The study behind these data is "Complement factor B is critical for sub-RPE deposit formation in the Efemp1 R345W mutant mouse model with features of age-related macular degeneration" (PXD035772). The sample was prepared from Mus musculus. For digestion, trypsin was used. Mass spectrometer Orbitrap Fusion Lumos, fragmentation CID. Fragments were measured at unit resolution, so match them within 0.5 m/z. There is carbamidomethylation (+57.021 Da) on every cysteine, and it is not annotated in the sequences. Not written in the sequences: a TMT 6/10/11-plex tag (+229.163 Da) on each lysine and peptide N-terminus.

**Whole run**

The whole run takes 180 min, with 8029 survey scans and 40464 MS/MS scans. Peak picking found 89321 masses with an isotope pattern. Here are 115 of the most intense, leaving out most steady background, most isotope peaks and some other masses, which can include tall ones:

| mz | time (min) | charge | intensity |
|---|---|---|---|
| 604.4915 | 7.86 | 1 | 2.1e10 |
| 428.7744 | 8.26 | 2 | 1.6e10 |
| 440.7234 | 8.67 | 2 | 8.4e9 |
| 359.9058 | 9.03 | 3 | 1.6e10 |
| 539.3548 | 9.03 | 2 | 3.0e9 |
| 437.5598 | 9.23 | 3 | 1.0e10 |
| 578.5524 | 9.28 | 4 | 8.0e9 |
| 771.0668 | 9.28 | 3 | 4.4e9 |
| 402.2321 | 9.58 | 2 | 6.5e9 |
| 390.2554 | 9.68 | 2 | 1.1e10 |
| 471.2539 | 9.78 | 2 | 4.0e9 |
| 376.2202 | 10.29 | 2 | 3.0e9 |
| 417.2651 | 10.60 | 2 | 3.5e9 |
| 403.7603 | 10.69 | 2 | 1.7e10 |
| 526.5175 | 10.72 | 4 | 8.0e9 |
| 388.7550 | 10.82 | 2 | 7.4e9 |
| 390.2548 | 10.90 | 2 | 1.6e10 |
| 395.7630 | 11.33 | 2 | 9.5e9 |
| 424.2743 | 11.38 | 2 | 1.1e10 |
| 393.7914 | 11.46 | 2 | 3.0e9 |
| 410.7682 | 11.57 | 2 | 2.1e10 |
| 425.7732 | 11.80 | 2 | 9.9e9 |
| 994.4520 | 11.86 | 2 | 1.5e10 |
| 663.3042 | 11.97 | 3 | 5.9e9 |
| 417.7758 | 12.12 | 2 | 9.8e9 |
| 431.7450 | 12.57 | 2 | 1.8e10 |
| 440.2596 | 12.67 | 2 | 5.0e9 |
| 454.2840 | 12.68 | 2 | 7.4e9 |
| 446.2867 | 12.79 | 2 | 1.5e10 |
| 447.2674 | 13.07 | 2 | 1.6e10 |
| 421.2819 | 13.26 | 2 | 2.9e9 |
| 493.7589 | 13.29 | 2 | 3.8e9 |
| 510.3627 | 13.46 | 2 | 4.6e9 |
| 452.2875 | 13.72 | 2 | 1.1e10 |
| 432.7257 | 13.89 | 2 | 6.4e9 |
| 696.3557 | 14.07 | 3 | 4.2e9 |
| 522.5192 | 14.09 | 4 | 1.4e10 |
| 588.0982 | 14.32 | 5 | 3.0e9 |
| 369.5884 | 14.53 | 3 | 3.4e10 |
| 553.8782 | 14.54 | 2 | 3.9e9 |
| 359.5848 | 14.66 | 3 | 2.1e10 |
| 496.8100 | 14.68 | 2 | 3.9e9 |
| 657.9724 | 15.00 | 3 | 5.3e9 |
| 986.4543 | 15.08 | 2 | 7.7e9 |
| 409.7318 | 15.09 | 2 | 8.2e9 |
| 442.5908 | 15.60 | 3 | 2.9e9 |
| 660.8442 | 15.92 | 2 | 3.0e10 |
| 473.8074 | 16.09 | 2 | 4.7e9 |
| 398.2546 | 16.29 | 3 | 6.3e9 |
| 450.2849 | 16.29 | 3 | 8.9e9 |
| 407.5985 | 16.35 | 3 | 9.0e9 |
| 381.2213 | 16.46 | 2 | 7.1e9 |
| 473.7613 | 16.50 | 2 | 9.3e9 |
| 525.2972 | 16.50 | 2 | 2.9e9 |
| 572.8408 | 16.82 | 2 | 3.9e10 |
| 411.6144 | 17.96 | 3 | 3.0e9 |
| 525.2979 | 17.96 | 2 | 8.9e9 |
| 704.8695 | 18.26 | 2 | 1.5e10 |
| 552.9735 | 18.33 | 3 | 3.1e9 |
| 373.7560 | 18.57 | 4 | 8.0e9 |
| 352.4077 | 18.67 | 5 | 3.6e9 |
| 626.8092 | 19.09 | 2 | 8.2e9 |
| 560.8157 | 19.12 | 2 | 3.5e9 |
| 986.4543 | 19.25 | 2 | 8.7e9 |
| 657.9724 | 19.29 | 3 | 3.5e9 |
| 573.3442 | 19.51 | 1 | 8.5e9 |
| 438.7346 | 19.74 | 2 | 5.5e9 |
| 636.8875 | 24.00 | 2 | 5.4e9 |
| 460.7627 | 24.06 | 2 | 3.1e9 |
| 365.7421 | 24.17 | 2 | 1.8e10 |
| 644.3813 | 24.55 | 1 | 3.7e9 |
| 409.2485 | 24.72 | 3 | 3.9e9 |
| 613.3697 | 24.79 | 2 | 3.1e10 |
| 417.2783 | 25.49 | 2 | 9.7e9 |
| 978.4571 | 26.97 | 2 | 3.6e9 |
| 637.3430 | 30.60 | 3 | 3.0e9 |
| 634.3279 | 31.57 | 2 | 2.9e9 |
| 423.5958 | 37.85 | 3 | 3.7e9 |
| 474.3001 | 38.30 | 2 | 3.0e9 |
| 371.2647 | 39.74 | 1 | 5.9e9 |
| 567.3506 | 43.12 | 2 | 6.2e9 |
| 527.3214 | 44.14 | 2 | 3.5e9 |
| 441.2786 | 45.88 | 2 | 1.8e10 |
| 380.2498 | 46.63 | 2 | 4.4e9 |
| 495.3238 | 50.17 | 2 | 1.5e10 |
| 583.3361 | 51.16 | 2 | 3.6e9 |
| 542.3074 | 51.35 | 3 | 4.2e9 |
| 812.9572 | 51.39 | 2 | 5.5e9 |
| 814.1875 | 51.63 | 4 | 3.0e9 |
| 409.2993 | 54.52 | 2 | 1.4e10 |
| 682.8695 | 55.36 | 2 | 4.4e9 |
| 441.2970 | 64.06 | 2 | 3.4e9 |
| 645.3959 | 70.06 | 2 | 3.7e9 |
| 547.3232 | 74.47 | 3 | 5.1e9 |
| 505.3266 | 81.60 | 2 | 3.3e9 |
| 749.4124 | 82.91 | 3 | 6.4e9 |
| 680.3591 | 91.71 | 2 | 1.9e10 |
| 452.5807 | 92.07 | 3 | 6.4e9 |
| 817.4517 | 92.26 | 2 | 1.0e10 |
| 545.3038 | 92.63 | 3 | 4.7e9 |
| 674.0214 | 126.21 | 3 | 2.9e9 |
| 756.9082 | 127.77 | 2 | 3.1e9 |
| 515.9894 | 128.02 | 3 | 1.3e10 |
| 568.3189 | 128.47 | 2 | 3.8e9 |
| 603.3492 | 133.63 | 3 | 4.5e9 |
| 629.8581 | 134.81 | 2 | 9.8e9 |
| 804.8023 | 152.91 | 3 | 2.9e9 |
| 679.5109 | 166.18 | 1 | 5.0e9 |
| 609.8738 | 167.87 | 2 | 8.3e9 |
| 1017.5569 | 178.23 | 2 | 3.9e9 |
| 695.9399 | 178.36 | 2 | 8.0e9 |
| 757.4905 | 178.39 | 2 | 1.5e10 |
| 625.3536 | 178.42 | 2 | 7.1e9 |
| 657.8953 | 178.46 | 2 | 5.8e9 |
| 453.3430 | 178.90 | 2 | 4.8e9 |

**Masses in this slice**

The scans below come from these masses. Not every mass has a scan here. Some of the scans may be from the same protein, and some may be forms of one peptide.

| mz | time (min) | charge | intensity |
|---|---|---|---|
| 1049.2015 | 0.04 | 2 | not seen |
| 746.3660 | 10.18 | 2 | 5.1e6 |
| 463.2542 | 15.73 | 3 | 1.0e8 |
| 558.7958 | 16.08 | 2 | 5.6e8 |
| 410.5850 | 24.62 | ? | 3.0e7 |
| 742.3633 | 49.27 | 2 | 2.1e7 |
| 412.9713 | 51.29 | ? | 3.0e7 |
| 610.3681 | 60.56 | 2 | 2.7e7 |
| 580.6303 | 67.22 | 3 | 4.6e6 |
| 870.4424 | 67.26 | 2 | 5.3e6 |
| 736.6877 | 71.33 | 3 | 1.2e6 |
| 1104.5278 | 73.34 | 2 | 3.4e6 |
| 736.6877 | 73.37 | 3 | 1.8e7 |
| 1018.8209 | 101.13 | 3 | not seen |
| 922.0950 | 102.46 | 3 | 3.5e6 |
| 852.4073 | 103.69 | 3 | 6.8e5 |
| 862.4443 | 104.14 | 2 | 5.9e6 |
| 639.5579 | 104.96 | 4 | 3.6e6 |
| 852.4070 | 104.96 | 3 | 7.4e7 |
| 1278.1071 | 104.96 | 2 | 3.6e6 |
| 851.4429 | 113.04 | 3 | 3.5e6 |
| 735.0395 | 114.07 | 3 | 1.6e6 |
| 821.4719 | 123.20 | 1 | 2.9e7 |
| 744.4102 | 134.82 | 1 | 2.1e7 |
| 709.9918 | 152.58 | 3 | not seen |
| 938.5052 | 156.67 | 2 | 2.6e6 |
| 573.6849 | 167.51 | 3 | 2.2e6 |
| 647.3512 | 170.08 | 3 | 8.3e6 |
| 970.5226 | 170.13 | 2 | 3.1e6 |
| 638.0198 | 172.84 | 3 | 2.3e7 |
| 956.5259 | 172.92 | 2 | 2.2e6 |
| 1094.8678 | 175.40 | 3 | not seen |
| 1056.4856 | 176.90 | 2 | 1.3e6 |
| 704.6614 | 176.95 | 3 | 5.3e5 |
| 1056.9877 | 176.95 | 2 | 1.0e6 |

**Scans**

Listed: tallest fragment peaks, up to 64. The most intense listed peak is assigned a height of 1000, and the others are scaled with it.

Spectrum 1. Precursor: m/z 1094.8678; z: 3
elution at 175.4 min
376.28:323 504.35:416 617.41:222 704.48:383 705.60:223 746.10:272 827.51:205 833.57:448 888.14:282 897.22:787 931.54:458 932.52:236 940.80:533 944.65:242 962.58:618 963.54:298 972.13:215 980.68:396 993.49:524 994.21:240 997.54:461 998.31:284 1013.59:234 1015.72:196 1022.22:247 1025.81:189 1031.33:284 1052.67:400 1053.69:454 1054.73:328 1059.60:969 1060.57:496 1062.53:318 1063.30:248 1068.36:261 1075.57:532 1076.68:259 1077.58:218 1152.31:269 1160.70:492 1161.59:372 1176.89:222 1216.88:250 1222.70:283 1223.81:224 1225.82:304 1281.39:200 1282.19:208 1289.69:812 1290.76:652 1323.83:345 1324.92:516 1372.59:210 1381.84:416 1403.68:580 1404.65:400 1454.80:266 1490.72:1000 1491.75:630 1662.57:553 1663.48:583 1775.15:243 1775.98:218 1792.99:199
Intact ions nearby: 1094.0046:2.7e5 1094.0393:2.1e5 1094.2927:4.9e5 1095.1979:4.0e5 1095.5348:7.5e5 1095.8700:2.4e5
Identified fragments: 376.28 (y1 +K), 504.35 (y2 +Q), 617.41 (y3 +L), 704.48 (y4 +S), 833.57 (y5 +E), 962.58 (y6 +E), 1075.57 (y7 +L), 1222.70 (y8 +F), 1323.83 (y9 +T), 1792.99 (y13), 897.22 (y13++), 940.80 (y14++ +S), 997.54 (y15++ +N), 1176.89 (y18++ +QTE), 931.54 (b7), 1059.60 (b8 +Q), 1160.70 (b9 +T), 1289.69 (b10 +E), 1403.68 (b11 +N), 1490.72 (b12 +S), 746.10 (b12++), 980.68 (b16++), 1031.33 (b17++ +T), 1225.82 (b20++ +FLE), 944.65 (y6-H2O), 888.14 (y13-H2O++), 1022.22 (b17-H2O++), 1152.31 (b19-H2O++), 1216.88 (b20-H2O++), 1324.92 (b22-H2O++), 705.60 (y4 iso1), 932.52 (b7 iso1), 963.54 (y6 iso1), 1060.57 (b8 iso1), 1076.68 (y7 iso1), 1161.59 (b9 iso1), 1223.81 (y8 iso1), 1404.65 (b11 iso1)
Matches:
1. ATGDEDLQTENSPDQETFLEESLQK | 0.99
Protein: Isoform 3 of Titin (Ttn, A2ASS6-3)

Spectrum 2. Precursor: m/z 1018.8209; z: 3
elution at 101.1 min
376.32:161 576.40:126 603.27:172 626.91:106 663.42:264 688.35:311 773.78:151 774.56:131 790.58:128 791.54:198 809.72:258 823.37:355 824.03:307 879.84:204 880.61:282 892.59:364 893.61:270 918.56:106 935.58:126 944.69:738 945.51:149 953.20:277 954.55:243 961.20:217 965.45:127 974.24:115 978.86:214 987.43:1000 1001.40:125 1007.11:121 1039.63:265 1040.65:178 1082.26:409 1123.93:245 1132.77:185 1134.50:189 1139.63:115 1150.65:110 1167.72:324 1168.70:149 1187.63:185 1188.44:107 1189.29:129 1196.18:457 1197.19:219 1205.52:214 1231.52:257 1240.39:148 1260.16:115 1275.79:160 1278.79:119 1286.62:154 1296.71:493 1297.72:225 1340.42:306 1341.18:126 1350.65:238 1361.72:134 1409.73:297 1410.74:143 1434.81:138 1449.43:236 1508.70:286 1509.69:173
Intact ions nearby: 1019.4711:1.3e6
Identified fragments: 376.32 (y1 +K), 576.40 (y3 +AE), 663.42 (y4 +S), 791.54 (y5 +Q), 892.59 (y6 +T), 1039.63 (y7 +F), 1167.72 (y8 +Q), 1296.71 (y9 +E), 1409.73 (y10 +L), 961.20 (y15++), 918.56 (b6), 1134.50 (b8 +SE), 1205.52 (b9 +A), 1508.70 (b12 +SSE), 823.37 (b13++ +H), 879.84 (b14++ +L), 944.69 (b15++ +E), 1082.26 (b17++ +QF), 1132.77 (b18++ +T), 1240.39 (b20++ +QS), 1275.79 (b21++ +A), 1340.42 (b22++ +E), 1150.65 (y8-NH3), 987.43 (b7-H2O), 935.58 (b15-H2O++), 1187.63 (b19-H2O++ or b9-H2O), 1040.65 (y7 iso1), 1168.70 (y8 iso1), 1297.72 (y9 iso1), 1410.74 (y10 iso1), 1509.69 (b12 iso1)
Matches:
1. SQSEEQSEASSEHLEQFTQSAEK | 0.99
Protein: Soluble lamin-associated protein of 75 kDa (Fam169a, Q5XG69)

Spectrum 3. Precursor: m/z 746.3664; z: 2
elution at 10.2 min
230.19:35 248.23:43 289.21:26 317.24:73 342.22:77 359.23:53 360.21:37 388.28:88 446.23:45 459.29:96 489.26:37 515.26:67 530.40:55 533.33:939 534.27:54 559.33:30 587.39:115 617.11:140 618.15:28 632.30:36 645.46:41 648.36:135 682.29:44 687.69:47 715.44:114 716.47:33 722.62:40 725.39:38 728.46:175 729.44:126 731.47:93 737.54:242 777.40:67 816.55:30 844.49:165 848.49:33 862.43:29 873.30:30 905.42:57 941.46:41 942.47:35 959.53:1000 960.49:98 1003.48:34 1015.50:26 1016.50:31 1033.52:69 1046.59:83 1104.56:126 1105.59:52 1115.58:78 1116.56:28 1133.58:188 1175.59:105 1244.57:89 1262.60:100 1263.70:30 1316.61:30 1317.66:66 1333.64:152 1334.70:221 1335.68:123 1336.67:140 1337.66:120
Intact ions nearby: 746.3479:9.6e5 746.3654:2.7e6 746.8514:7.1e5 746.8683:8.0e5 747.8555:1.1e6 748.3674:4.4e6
Identified fragments: 359.23 (y3 +PSR), 446.23 (y4 +S), 533.33 (y5 +S), 648.36 (y6 +N[Deamidated]), 777.40 (y7 +E), 905.42 (y8 +Q), 1033.52 (y9 +Q), 1104.56 (y10 +A), 1175.59 (y11 +A), 317.24 (b1 +S), 388.28 (b2 +A), 459.29 (b3 +A), 587.39 (b4 +Q), 715.44 (b5 +Q), 844.49 (b6 +E), 959.53 (b7 +N[Deamidated]), 1046.59 (b8 +S), 1133.58 (b9 +S), 1317.66 (b11 +PS), 342.22 (y3-NH3), 515.26 (y5-H2O), 1015.50 (y9-H2O), 1016.50 (y9-NH3), 941.46 (b7-H2O), 1115.58 (b9-H2O), 289.21 (a1), 559.33 (a4), 816.55 (a6), 737.54 (prec-H2O++), 534.27 (y5 iso1), 716.47 (b5 iso1), 960.49 (b7 iso1)
Matches:
1. SAAQQEN[Deamidated]SSPSR | 0.99
Protein: CDKN2A-interacting protein (Cdkn2aip, Q8BI72)

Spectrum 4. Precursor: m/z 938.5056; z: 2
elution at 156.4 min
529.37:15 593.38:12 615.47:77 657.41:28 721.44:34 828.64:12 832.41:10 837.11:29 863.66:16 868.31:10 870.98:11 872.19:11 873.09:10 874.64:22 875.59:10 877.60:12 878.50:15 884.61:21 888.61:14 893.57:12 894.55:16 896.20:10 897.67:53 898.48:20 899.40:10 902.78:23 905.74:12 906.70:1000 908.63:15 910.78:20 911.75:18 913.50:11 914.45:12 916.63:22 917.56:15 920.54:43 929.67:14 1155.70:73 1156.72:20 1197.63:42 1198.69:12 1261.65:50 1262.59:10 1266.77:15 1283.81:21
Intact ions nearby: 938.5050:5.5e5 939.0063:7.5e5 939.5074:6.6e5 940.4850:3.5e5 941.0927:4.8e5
Identified fragments: 615.47 (y5), 1155.70 (y11), 1283.81 (y12 +Q), 721.44 (b4), 1261.65 (b10), 1156.72 (y11 iso1), 1262.59 (b10 iso1)
Matches:
1. SM[Oxidation]EQPGGTLDLTLIR | 0.70
Protein: Transcription intermediary factor 1-beta (Trim28, Q62318), if the peptide is right

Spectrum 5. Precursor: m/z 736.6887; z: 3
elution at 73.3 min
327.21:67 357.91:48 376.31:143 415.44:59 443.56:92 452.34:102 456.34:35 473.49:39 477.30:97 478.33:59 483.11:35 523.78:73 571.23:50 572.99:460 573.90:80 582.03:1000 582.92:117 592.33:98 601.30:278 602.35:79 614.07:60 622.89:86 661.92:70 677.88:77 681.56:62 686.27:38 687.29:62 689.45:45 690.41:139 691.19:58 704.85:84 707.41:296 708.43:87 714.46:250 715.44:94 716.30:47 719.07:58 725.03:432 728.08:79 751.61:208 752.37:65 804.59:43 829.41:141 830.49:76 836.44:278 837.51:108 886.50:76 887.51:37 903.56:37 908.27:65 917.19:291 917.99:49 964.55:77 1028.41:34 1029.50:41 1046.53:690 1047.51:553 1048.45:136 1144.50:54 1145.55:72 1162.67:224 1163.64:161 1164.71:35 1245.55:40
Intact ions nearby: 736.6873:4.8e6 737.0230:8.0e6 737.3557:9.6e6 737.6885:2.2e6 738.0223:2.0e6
Identified fragments: 376.31 (y1 +K), 477.30 (y2 +T), 592.33 (y3 +D), 707.41 (y4 +D), 836.44 (y5 +E), 964.55 (y6 +Q), 1162.67 (y8 +PT), 582.03 (y8++), 661.92 (y9++ +C), 804.59 (y12++ +LDG), 601.30 (b5), 714.46 (b6 +L), 829.41 (b7 +D), 886.50 (b8 +G), 443.56 (b8++), 1046.53 (b9 +C), 523.78 (b9++), 622.89 (b11++ +PT), 751.61 (b13++ +QE), 917.19 (b16++ +DDT), 689.45 (y4-H2O), 1145.55 (y8-NH3), 677.88 (b12-H2O++), 690.41 (y10++ or y4-NH3), 602.35 (b5 iso1), 708.43 (y4 iso1), 715.44 (b6 iso1), 830.49 (b7 iso1), 837.51 (y5 iso1), 887.51 (b8 iso1), 1047.51 (b9 iso1), 1163.64 (y8 iso1)
Matches:
1. GDAGALDGCPTQEDDTK | 0.99
Protein: AHNAK nucleoprotein 2 (Ahnak2, A0A7N9VR94)

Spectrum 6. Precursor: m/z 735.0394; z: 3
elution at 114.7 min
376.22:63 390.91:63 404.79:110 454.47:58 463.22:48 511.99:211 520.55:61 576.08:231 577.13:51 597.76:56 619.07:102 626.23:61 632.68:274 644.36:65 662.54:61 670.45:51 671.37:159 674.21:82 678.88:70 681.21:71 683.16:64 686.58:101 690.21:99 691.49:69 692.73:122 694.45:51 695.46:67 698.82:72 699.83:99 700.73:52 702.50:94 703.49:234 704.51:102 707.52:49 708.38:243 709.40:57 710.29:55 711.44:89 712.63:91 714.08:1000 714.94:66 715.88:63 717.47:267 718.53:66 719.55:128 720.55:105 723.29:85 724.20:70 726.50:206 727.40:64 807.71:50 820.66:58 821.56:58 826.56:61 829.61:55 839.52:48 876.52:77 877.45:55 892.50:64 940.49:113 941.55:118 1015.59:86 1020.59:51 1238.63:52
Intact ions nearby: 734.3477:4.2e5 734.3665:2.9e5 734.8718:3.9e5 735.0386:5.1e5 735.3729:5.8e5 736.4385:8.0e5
Identified fragments: 839.52 (y7), 940.49 (y8 +T), 671.37 (b4), 404.79 (b5++ +H), 576.08 (b8++ +VDQ), 632.68 (b9++ +I), 683.16 (b10++ +T), 941.55 (b15++), 511.99 (b7++ or y13+++)
Matches:
1. ELQAHVDQITEM[Oxidation]AAVM[Oxidation]R | 0.99
Protein: FGFR1 oncogene partner 2 homolog (Fgfr1op2, Q9CRA9)

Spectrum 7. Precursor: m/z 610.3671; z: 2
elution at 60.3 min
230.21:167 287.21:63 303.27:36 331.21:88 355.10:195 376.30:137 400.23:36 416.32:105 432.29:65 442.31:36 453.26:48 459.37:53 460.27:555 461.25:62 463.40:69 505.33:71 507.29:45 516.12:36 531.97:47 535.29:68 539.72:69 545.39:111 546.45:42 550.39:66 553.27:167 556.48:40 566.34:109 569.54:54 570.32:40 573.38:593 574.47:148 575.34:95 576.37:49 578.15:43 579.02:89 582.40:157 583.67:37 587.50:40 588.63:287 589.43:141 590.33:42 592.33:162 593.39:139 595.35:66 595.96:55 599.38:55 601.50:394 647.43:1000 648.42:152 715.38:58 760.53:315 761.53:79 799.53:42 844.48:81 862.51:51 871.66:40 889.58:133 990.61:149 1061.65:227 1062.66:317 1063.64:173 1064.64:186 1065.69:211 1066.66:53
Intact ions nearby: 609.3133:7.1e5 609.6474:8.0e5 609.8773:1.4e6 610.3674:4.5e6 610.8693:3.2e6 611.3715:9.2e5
Identified fragments: 376.30 (y1 +K), 463.40 (y2 +S), 550.39 (y3 +S), 647.43 (y4 +P), 760.53 (y5 +L), 889.58 (y6 +E), 331.21 (b1 +T), 460.27 (b2 +E), 573.38 (b3 +L), 844.48 (b6 +PSS), 442.31 (b2-H2O), 303.27 (a1), 432.29 (a2), 545.39 (a3), 601.50 (prec-H2O++), 461.25 (b2 iso1), 574.47 (b3 iso1), 648.42 (y4 iso1), 761.53 (y5 iso1)
Matches:
1. TELPSSK | 0.99
Protein: AHNAK nucleoprotein 2 (Ahnak2, A0A7N9VR94)

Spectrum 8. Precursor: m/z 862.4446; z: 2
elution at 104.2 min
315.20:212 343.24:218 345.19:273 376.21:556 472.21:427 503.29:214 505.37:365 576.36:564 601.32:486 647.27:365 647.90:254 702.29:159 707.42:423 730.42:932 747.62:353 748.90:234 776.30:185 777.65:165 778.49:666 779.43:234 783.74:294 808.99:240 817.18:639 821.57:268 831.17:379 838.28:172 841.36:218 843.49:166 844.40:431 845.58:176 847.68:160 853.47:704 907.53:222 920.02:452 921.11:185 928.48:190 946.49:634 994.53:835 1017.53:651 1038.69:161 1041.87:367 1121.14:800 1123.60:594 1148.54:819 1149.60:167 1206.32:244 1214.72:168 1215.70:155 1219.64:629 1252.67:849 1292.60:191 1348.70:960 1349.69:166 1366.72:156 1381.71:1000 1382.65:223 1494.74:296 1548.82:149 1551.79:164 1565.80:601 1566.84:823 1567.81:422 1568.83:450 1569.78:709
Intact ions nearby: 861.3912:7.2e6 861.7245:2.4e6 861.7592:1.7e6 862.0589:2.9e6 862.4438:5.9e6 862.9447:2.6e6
Identified fragments: 376.21 (y1 +K), 505.37 (y2 +E), 576.36 (y3 +A), 707.42 (y4 +M), 778.49 (y5 +A), 907.53 (y6 +E), 994.53 (y7 +S), 1123.60 (y8 +E), 1252.67 (y9 +E), 1381.71 (y10 +E), 343.24 (b1 +I), 472.21 (b2 +E), 601.32 (b3 +E), 730.42 (b4 +E), 946.49 (b6 +SE), 1017.53 (b7 +A), 1148.54 (b8 +M), 1219.64 (b9 +A), 1348.70 (b10 +E), 928.48 (b6-H2O), 315.20 (a1), 853.47 (prec-H2O++), 779.43 (y5 iso1), 1149.60 (b8 iso1), 1349.69 (b10 iso1), 1382.65 (y10 iso1)
Matches:
1. IEEESEAMAEK | 0.99
Protein: Vacuolar protein sorting-associated protein 37C (Vps37c, Q8R105)

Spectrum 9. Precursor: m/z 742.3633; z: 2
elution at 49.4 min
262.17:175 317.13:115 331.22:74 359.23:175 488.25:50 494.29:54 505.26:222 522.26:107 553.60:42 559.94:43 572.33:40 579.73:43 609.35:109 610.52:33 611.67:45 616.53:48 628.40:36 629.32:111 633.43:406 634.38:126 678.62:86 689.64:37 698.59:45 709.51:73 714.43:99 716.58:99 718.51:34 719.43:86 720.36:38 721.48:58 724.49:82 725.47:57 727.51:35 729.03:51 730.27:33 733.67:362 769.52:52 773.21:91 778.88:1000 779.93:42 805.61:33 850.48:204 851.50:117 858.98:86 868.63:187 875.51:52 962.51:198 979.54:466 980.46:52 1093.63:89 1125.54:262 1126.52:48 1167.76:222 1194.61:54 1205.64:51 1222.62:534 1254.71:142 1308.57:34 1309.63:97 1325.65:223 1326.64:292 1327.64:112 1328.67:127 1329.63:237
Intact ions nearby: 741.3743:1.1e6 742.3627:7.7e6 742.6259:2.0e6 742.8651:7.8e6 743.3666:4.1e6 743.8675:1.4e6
Identified fragments: 262.17 (y2 +SR), 505.26 (y4 +NE), 875.51 (y7 +QLE), 962.51 (y8 +S), 1125.54 (y9 +Y), 359.23 (b1 +E), 522.26 (b2 +Y), 609.35 (b3 +S), 850.48 (b5 +QL), 979.54 (b6 +E), 1093.63 (b7 +N), 1222.62 (b8 +E), 1309.63 (b9 +S), 488.25 (y4-NH3), 719.43 (b4-H2O), 1205.64 (b8-NH3), 331.22 (a1), 494.29 (a2), 709.51 (a4), 1194.61 (a8), 733.67 (prec-H2O++), 610.52 (b3 iso1), 851.50 (b5 iso1), 980.46 (b6 iso1), 1126.52 (y9 iso1)
Matches:
1. EYSQLENESR | 0.99
Protein: Isoform 3 of Titin (Ttn, A2ASS6-3)

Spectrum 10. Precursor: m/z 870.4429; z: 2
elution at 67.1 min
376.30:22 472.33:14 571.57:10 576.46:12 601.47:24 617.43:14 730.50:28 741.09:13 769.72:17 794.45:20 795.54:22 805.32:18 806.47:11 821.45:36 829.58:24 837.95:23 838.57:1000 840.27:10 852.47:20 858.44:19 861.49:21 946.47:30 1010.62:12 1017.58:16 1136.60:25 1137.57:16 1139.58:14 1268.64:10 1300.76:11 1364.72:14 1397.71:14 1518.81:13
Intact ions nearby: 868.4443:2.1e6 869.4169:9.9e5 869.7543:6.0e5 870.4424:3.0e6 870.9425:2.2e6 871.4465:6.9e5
Relative to scan 8, this peptide measures about 16.00 Da heavier. The peaks in common include that scan's b2, b3, b4, b6, b7 and y1. Shifted by that mass: scan 8's y5 to 794.45.
Identified fragments: 376.30 (y1 +K), 794.45 (y5), 472.33 (b2 +IE), 601.47 (b3 +E), 730.50 (b4 +E), 946.47 (b6 +SE), 1017.58 (b7 +A), 1136.60 (a8), 861.49 (prec-H2O++)
Matches:
1. IEEESEAM[Oxidation]AEK | 0.90
Protein: Vacuolar protein sorting-associated protein 37C (Vps37c, Q8R105)

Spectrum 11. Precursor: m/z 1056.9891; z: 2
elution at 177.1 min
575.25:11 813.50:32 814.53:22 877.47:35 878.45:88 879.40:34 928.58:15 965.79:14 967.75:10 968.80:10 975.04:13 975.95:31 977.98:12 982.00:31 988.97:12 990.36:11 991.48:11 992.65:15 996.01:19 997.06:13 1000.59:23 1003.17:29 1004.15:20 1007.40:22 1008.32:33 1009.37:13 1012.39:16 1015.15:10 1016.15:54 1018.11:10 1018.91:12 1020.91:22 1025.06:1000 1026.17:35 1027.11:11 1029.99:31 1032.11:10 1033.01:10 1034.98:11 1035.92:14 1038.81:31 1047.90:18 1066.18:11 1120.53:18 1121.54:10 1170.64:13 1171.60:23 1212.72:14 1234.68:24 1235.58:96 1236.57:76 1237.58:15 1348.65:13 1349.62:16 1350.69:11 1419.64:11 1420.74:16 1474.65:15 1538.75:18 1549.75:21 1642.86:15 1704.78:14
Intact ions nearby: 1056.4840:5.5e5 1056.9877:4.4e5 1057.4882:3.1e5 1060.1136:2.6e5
Identified fragments: 877.47 (y7), 1234.68 (y10 +EID), 878.45 (b6), 1007.40 (b7 +E), 1235.58 (b9 +ID), 879.40 (b6 iso1), 1236.57 (b9 iso1)
Matches:
1. DTEGMDEIDLAEM[Oxidation]ELR picked at isotope +1 | 0.90
Protein: Calcium-transporting ATPase (Atp2b4, E9Q828)

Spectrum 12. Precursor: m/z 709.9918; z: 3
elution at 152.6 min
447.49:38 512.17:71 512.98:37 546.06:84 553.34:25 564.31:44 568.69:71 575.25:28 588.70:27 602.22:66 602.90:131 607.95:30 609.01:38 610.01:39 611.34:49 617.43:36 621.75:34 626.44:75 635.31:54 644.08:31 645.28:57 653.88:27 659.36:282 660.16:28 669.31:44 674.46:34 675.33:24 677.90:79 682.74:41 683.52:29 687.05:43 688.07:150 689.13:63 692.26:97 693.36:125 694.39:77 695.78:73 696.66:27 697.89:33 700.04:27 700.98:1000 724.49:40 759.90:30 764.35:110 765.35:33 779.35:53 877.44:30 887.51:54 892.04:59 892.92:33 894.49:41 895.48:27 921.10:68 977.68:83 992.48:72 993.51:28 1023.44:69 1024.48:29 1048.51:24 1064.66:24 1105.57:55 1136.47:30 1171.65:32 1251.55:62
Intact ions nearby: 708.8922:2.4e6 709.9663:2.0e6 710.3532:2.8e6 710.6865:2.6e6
Identified fragments: 564.31 (y4), 693.36 (y5 +E), 764.35 (y6 +A), 877.44 (y7 +L), 992.48 (y8 +D), 1105.57 (y9 +I), 553.34 (y9++), 575.25 (b3 +DTE), 779.35 (b5 +GM[Oxidation]), 894.49 (b6 +D), 1023.44 (b7 +E), 1136.47 (b8 +I), 1251.55 (b9 +D), 977.68 (b15++), 765.35 (y6 iso1), 895.48 (b6 iso1), 993.51 (y8 iso1), 1024.48 (b7 iso1)
Matches:
1. DTEGM[Oxidation]DEIDLAEM[Oxidation]ELR | 0.99
Protein: Calcium-transporting ATPase (Atp2b4, E9Q828)

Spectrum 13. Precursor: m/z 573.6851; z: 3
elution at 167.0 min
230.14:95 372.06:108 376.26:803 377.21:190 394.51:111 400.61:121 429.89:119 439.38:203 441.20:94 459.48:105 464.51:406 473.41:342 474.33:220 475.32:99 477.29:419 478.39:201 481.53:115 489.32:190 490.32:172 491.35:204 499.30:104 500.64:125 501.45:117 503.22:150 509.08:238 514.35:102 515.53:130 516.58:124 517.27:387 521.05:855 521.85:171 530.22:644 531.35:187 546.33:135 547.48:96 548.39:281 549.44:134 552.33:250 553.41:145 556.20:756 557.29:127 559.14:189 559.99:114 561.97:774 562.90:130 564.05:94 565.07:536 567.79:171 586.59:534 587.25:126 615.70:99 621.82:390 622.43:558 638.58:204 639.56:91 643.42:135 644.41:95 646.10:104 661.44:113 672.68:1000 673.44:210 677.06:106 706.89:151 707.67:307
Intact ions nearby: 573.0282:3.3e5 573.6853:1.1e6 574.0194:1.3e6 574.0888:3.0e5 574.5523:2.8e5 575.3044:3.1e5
Identified fragments: 376.26 (y1 +K), 477.29 (y2 +T), 548.39 (y3 +A), 661.44 (y4 +L), 489.32 (b3 +STA), 394.51 (b6++ +QVA), 429.89 (b7++ +A), 473.41 (b8++ +S), 530.22 (b9++ +L), 586.59 (b10++ +L), 621.82 (b11++ +A), 672.68 (b12++ +T), 464.51 (b8-H2O++), 521.05 (b9-H2O++), 377.21 (y1 iso1), 549.44 (y3 iso1)
Matches:
1. STAQVAASLLATK | 0.90
Protein: CDKN2A-interacting protein (Cdkn2aip, Q8BI72)

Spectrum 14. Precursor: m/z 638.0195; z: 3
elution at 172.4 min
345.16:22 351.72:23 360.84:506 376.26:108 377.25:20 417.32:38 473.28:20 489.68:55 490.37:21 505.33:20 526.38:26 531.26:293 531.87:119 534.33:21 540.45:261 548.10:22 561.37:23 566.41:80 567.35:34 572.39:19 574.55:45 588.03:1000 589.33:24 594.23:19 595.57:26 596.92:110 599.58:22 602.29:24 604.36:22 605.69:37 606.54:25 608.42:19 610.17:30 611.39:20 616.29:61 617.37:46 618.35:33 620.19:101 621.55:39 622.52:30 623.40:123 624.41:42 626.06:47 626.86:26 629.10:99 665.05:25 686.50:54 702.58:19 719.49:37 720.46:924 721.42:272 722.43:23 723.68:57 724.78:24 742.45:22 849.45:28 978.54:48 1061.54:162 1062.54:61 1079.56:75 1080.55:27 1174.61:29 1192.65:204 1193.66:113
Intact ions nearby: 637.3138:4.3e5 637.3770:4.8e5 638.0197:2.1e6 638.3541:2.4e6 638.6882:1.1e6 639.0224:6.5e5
Identified fragments: 376.26 (y1 +K), 566.41 (y2 +W[Trp->Kynurenin]), 623.40 (y3 +G), 720.46 (y4 +P), 360.84 (y4++), 417.32 (y5++ +L), 686.50 (b4), 849.45 (b5 +Y), 978.54 (b6 +E), 1079.56 (b7 +T), 540.45 (b7++), 1192.65 (b8 +L), 596.92 (b8++), 1061.54 (b7-H2O), 531.26 (b7-H2O++), 1174.61 (b8-H2O), 588.03 (b8-H2O++), 377.25 (y1 iso1), 567.35 (y2 iso1), 624.41 (y3 iso1), 721.42 (y4 iso1), 1062.54 (b7-H2O iso1), 1080.55 (b7 iso1), 1193.66 (b8 iso1)
Matches:
1. VEVEYETLPGW[Trp->Kynurenin]K | 0.90
Protein: Adenylosuccinate synthetase isozyme 1 (Adss1, P28650)

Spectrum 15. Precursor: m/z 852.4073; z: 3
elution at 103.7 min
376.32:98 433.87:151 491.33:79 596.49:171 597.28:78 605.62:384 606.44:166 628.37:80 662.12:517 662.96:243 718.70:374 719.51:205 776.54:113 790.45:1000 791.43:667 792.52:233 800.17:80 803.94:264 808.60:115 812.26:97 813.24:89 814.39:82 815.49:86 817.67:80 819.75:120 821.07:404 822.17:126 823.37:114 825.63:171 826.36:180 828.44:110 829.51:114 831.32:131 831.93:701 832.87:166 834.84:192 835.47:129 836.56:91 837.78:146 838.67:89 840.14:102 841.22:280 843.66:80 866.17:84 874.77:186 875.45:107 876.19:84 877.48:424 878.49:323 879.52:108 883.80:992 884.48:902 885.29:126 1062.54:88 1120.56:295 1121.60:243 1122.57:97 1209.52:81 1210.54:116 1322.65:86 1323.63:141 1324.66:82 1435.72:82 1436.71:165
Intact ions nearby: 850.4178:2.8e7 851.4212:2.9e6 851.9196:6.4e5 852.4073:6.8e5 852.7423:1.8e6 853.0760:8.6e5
Identified fragments: 376.32 (y1 +K), 491.33 (y2 +D), 790.45 (y5 +PSD), 877.48 (y6 +S), 1120.56 (y8 +DQ), 812.26 (y12++), 1062.54 (b8), 1209.52 (b9 +M[Oxidation]), 605.62 (b9++), 1322.65 (b10 +L), 662.12 (b10++), 1435.72 (b11 +I), 718.70 (b11++), 840.14 (b13++ +DQ), 883.80 (b14++ +S), 828.44 (b6-H2O), 596.49 (b9-H2O++), 1121.60 (y8 iso1)
Matches:
1. TSPDTDSEM[Oxidation]LIDQSPSDDK | 0.90
Protein: Soluble lamin-associated protein of 75 kDa (Fam169a, Q5XG69)

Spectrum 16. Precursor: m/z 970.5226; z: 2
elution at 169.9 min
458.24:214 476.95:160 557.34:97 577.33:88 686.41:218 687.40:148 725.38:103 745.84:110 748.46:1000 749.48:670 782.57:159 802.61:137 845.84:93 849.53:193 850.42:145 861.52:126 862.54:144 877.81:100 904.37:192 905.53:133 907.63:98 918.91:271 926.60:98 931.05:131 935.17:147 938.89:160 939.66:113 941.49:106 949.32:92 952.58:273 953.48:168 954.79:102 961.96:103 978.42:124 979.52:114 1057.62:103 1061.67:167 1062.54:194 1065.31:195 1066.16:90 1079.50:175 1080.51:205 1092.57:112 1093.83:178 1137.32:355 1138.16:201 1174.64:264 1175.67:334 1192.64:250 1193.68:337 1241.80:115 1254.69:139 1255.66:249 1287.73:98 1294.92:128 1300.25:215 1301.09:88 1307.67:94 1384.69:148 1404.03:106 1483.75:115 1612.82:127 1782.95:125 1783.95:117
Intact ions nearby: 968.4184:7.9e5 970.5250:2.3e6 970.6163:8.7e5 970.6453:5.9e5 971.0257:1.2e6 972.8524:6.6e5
Against scan 14, the neutral mass is about 27.99 Da heavier. Shared peaks include that scan's b4, b5, b6, b7 and b8. Shifted by that mass: that scan's y4 to 748.46.
Identified fragments: 748.46 (y4), 861.52 (y5 +L), 1254.69 (y8 +YET), 458.24 (b2 +VE), 557.34 (b3 +V), 686.41 (b4 +E), 849.53 (b5 +Y), 978.42 (b6 +E), 1079.50 (b7 +T), 1192.64 (b8 +L), 577.33 (y2-NH3), 1174.64 (b8-H2O)
Matches:
1. VEVEYETLPGW[Dioxidation]K | 0.90
Protein: Adenylosuccinate synthetase isozyme 1 (Adss1, P28650)

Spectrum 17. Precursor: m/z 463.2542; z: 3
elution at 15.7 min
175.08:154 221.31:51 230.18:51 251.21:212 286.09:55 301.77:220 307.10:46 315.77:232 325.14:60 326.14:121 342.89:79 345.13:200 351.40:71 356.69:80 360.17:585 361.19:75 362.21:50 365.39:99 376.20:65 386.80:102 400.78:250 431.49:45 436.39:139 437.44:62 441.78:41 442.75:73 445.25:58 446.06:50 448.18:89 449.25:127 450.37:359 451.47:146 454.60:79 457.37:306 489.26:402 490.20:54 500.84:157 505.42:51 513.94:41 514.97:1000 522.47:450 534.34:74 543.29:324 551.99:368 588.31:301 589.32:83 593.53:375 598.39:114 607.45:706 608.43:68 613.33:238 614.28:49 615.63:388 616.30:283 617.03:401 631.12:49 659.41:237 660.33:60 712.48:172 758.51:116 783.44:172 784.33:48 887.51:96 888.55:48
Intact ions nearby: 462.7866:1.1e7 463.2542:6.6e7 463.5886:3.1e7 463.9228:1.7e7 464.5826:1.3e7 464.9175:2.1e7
Identified fragments: 175.08 (y1 +R), 360.17 (y3 +GQ), 489.26 (y4 +E), 588.31 (y5 +V), 659.41 (y6 +A), 758.51 (y7 +V), 887.51 (y8 +E), 522.47 (y9++ +R), 345.13 (b1 +D), 251.21 (b2++ +R), 315.77 (b3++ +E), 365.39 (b4++ +V), 400.78 (b5++ +A), 450.37 (b6++ +V), 514.97 (b7++ +E), 543.29 (b8++ +G), 607.45 (b9++ +Q), 613.33 (b3-NH3), 783.44 (b5-NH3), 598.39 (b9-H2O++), 457.37 (prec-H2O+++), 361.19 (y3 iso1), 490.20 (y4 iso1), 589.32 (y5 iso1), 614.28 (b3-NH3 iso1), 660.33 (y6 iso1), 784.33 (b5-NH3 iso1), 888.55 (y8 iso1)
Matches:
1. DREVAVEGQR | 0.99
Protein: AHNAK nucleoprotein 2 (Ahnak2, A0A7N9VR94)

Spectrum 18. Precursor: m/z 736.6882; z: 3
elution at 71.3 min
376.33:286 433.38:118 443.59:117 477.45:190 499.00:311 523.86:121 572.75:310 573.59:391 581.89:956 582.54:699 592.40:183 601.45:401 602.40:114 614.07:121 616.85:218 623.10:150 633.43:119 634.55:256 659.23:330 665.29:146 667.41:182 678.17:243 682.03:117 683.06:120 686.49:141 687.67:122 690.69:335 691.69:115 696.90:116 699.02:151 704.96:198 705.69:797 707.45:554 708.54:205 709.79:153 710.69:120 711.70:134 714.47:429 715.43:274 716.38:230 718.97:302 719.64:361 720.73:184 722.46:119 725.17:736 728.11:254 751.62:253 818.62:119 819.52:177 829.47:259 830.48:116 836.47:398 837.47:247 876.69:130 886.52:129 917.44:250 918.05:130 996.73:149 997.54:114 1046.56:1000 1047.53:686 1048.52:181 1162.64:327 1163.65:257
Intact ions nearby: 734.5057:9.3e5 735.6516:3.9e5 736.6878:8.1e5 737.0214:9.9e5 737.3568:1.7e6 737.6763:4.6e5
Same precursor as scan 5, but 2 min earlier. Shared peaks include scan 5's b13++, y1, y2, y3, y4, y5, y8 and y8++.
Identified fragments: 376.33 (y1 +K), 477.45 (y2 +T), 592.40 (y3 +D), 707.45 (y4 +D), 836.47 (y5 +E), 1162.64 (y8 +PTQ), 581.89 (y8++), 690.69 (y10++ +GC), 601.45 (b5), 714.47 (b6 +L), 829.47 (b7 +D), 886.52 (b8 +G), 1046.56 (b9 +C), 523.86 (b9++), 623.10 (b11++ +PT), 751.62 (b13++ +QE), 686.49 (a6), 602.40 (b5 iso1), 708.54 (y4 iso1), 830.48 (b7 iso1), 837.47 (y5 iso1), 1047.53 (b9 iso1), 1163.65 (y8 iso1)
Matches:
1. GDAGALDGCPTQEDDTK | 0.99
Protein: AHNAK nucleoprotein 2 (Ahnak2, A0A7N9VR94)

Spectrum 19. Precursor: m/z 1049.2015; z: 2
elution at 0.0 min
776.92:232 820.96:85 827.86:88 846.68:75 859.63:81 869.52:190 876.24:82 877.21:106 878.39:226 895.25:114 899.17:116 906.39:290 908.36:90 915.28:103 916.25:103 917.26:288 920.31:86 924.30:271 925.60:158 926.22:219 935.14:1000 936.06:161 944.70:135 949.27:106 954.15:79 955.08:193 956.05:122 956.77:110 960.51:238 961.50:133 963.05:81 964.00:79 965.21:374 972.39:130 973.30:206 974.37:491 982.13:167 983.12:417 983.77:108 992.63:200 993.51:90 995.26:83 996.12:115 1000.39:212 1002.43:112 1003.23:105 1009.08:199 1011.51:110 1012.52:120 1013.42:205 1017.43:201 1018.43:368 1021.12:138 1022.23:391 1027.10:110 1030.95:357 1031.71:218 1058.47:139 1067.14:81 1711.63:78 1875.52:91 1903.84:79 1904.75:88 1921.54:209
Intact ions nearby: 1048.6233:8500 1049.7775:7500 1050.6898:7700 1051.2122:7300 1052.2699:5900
Identified fragments: no ion series assigned
Matches: unassigned

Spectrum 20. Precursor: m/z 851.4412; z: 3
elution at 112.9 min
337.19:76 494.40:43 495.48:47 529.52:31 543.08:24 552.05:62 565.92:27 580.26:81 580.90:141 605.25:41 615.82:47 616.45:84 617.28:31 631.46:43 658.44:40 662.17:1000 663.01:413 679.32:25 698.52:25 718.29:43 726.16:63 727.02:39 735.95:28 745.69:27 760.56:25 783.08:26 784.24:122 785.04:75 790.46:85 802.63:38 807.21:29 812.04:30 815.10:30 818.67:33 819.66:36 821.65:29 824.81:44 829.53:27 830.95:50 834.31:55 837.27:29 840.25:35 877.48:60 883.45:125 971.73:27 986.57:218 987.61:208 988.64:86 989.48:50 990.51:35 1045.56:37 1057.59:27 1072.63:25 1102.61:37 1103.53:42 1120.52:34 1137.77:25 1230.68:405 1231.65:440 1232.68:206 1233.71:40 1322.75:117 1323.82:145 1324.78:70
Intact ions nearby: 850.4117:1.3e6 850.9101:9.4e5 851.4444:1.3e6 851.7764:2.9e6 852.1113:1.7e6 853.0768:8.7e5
Identified fragments: 760.56 (y5), 986.57 (y7 +PE), 1057.59 (y8 +A), 1322.75 (y11 +PPA), 662.17 (y11++), 726.16 (y13++ +GA), 718.29 (b4), 1102.61 (b8), 580.26 (b9++ +G), 1230.68 (b10 +A), 615.82 (b10++), 784.24 (b14++)
Matches:
1. EEETEAAIGAPPAAPEGPETK | 0.90
Protein: Transcription intermediary factor 1-beta (Trim28, Q62318)

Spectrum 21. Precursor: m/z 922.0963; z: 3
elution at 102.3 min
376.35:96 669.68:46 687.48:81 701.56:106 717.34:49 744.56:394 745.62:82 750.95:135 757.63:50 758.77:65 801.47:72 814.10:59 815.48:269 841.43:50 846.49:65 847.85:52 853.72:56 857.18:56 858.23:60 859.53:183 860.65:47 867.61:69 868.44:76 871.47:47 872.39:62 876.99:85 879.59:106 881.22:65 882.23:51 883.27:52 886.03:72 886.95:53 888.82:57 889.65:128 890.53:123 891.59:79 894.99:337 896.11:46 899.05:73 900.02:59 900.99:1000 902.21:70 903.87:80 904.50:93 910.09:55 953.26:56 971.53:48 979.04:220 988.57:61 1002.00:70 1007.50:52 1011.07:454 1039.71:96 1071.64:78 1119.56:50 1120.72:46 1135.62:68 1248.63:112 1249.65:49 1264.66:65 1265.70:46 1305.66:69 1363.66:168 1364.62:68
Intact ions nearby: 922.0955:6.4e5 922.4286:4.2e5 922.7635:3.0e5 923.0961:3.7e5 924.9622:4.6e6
Identified fragments: 376.35 (y1 +K), 687.48 (y4 +PTL), 744.56 (y5 +G), 859.53 (y6 +D), 988.57 (y7 +E), 1135.62 (y8 +M[Oxidation]), 1264.66 (y9 +E), 701.56 (y10++ +H), 717.34 (b5), 846.49 (b6 +E), 1119.56 (b8 +CL), 1248.63 (b9 +E), 1363.66 (b10 +D), 750.95 (b11++ +H), 815.48 (b12++ +E), 1011.07 (b15++ +M[Oxidation]ED), 1039.71 (b16++ +G), 1002.00 (b15-H2O++), 745.62 (y5 iso1), 860.65 (y6 iso1), 1249.65 (b9 iso1), 1265.70 (y9 iso1), 1364.62 (b10 iso1)
Matches:
1. AASEEECLEDHEM[Oxidation]EDGPTLK | 0.99
Protein: Isoform 3 of Titin (Ttn, A2ASS6-3)

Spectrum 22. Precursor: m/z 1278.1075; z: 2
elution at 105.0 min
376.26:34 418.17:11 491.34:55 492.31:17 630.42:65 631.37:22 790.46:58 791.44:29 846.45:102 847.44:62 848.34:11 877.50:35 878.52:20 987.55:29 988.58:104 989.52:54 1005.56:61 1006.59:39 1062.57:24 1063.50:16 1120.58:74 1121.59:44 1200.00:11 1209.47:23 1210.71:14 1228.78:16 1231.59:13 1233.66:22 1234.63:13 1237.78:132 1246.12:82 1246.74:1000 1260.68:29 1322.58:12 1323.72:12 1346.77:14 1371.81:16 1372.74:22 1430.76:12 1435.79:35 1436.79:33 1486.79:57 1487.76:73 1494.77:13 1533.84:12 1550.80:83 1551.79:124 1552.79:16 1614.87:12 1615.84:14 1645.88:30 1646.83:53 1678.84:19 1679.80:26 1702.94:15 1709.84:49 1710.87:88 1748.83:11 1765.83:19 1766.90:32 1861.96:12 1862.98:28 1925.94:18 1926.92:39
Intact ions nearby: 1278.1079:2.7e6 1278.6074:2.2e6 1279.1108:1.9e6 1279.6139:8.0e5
Same neutral mass as scan 15, at another charge. Shared peaks include that scan's b8, b9, b11, y1, y2, y5, y6 and y8.
Identified fragments: 376.26 (y1 +K), 491.34 (y2 +D), 790.46 (y5 +PSD), 877.50 (y6 +S), 1005.56 (y7 +Q), 1120.58 (y8 +D), 1233.66 (y9 +I), 1709.84 (y13), 630.42 (b4), 846.45 (b6 +TD), 1062.57 (b8 +SE), 1209.47 (b9 +M[Oxidation]), 1435.79 (b11 +LI), 1550.80 (b12 +D), 1678.84 (b13 +Q), 1765.83 (b14 +S), 1862.98 (b15 +P), 987.55 (y7-H2O), 988.58 (y7-NH3), 1748.83 (b14-NH3), 492.31 (y2 iso1), 631.37 (b4 iso1), 791.44 (y5 iso1), 847.44 (b6 iso1), 878.52 (y6 iso1), 989.52 (y7-NH3 iso1), 1006.59 (y7 iso1), 1063.50 (b8 iso1), 1121.59 (y8 iso1), 1234.63 (y9 iso1), 1436.79 (b11 iso1)
Matches:
1. TSPDTDSEM[Oxidation]LIDQSPSDDK | 0.99
Protein: Soluble lamin-associated protein of 75 kDa (Fam169a, Q5XG69)

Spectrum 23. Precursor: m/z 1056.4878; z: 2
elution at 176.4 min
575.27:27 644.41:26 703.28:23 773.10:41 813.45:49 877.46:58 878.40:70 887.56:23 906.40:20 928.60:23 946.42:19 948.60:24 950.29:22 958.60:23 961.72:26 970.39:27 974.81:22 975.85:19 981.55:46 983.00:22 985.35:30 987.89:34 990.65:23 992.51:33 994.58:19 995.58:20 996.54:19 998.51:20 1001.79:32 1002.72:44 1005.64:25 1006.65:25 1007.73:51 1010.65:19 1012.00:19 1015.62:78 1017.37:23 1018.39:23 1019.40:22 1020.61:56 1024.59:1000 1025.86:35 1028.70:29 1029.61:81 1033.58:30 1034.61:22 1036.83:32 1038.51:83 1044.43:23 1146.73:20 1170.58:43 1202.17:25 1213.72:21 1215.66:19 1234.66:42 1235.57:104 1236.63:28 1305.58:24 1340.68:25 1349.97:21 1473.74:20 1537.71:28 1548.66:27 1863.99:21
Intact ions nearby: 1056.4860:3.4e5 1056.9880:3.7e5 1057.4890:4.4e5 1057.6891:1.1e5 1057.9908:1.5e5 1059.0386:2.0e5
Against scan 12, this peptide measures about 15.99 Da lighter. The peaks in common include that scan's b3, y7 and y8. Moved by the same mass: that scan's b6 to 878.40, b9 to 1235.57.
Identified fragments: 877.46 (y7), 992.51 (y8 +D), 1234.66 (y10 +EI), 1537.71 (y13 +GMD), 575.27 (b3 +DTE), 878.40 (b6 +GMD), 1235.57 (b9 +EID), 1548.66 (b12 +LAE), 1236.63 (b9 iso1)
Matches:
1. DTEGMDEIDLAEM[Oxidation]ELR | 0.90
Protein: Calcium-transporting ATPase (Atp2b4, E9Q828)

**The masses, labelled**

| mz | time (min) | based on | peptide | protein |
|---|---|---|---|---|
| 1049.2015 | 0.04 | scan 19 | unknown | - |
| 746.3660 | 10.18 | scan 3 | SAAQQEN[Deamidated]SSPSR | Cdkn2aip |
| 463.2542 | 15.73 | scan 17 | DREVAVEGQR | Ahnak2 |
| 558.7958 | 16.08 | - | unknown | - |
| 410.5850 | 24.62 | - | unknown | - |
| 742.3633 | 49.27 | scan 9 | EYSQLENESR | Ttn |
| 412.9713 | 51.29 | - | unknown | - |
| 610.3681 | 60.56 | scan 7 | TELPSSK | Ahnak2 |
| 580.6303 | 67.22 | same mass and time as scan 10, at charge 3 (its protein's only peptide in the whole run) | IEEESEAM[Oxidation]AEK | Vps37c (rests on one peptide) |
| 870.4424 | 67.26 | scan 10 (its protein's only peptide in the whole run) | IEEESEAM[Oxidation]AEK | Vps37c (rests on one peptide) |
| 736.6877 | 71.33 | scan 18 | GDAGALDGCPTQEDDTK | Ahnak2 |
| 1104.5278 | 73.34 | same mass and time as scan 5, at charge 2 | GDAGALDGCPTQEDDTK | Ahnak2 |
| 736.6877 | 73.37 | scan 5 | GDAGALDGCPTQEDDTK | Ahnak2 |
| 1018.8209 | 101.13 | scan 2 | SQSEEQSEASSEHLEQFTQSAEK | Fam169a |
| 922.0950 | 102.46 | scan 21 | AASEEECLEDHEM[Oxidation]EDGPTLK | Ttn |
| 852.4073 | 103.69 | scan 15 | TSPDTDSEM[Oxidation]LIDQSPSDDK | Fam169a |
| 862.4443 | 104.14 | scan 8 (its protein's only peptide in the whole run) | IEEESEAMAEK | Vps37c (rests on one peptide) |
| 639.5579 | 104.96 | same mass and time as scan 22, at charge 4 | TSPDTDSEM[Oxidation]LIDQSPSDDK | Fam169a |
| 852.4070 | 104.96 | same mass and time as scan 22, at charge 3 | TSPDTDSEM[Oxidation]LIDQSPSDDK | Fam169a |
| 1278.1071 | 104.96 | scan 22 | TSPDTDSEM[Oxidation]LIDQSPSDDK | Fam169a |
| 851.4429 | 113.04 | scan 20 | EEETEAAIGAPPAAPEGPETK | Trim28 |
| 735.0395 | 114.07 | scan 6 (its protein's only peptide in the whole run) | ELQAHVDQITEM[Oxidation]AAVM[Oxidation]R | Fgfr1op2 (rests on one peptide) |
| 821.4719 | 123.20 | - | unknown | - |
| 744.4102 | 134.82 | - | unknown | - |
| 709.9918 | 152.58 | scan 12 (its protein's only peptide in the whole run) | DTEGM[Oxidation]DEIDLAEM[Oxidation]ELR | Atp2b4 (rests on one peptide) |
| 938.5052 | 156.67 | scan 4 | SM[Oxidation]EQPGGTLDLTLIR (uncertain) | Trim28, if the peptide is right |
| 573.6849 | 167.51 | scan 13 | STAQVAASLLATK | Cdkn2aip |
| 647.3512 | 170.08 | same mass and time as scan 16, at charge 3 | VEVEYETLPGW[Dioxidation]K | Adss1 |
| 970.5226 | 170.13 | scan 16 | VEVEYETLPGW[Dioxidation]K | Adss1 |
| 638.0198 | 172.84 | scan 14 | VEVEYETLPGW[Trp->Kynurenin]K | Adss1 |
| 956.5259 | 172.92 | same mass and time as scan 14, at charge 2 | VEVEYETLPGW[Trp->Kynurenin]K | Adss1 |
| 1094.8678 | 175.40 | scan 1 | ATGDEDLQTENSPDQETFLEESLQK | Ttn |
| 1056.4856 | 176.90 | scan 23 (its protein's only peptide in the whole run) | DTEGMDEIDLAEM[Oxidation]ELR | Atp2b4 (rests on one peptide) |
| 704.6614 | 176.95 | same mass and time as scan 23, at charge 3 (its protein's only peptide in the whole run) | DTEGMDEIDLAEM[Oxidation]ELR | Atp2b4 (rests on one peptide) |
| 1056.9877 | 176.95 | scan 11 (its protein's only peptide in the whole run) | DTEGMDEIDLAEM[Oxidation]ELR picked at isotope +1 | Atp2b4 (rests on one peptide) |

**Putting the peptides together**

- Scans 1, 9 and 21: 3 peptides of Isoform 3 of Titin (Ttn, A2ASS6-3). These scans cover residues 3752-3776, 4211-4220 and 4670-4689 of its 5508 residues.
- Scans 2, 15 and 22: 2 peptides of Soluble lamin-associated protein of 75 kDa (Fam169a, Q5XG69). These scans cover residues 486-504 and 604-626 of its 665 residues.
- Scans 3 and 13: 2 peptides of CDKN2A-interacting protein (Cdkn2aip, Q8BI72). These scans cover residues 161-172 and 355-367 of its 563 residues.
- Scans 5, 7, 17 and 18: 3 peptides of AHNAK nucleoprotein 2 (Ahnak2, A0A7N9VR94). These scans cover residues 342-368 and 2844-2850 of its 3501 residues.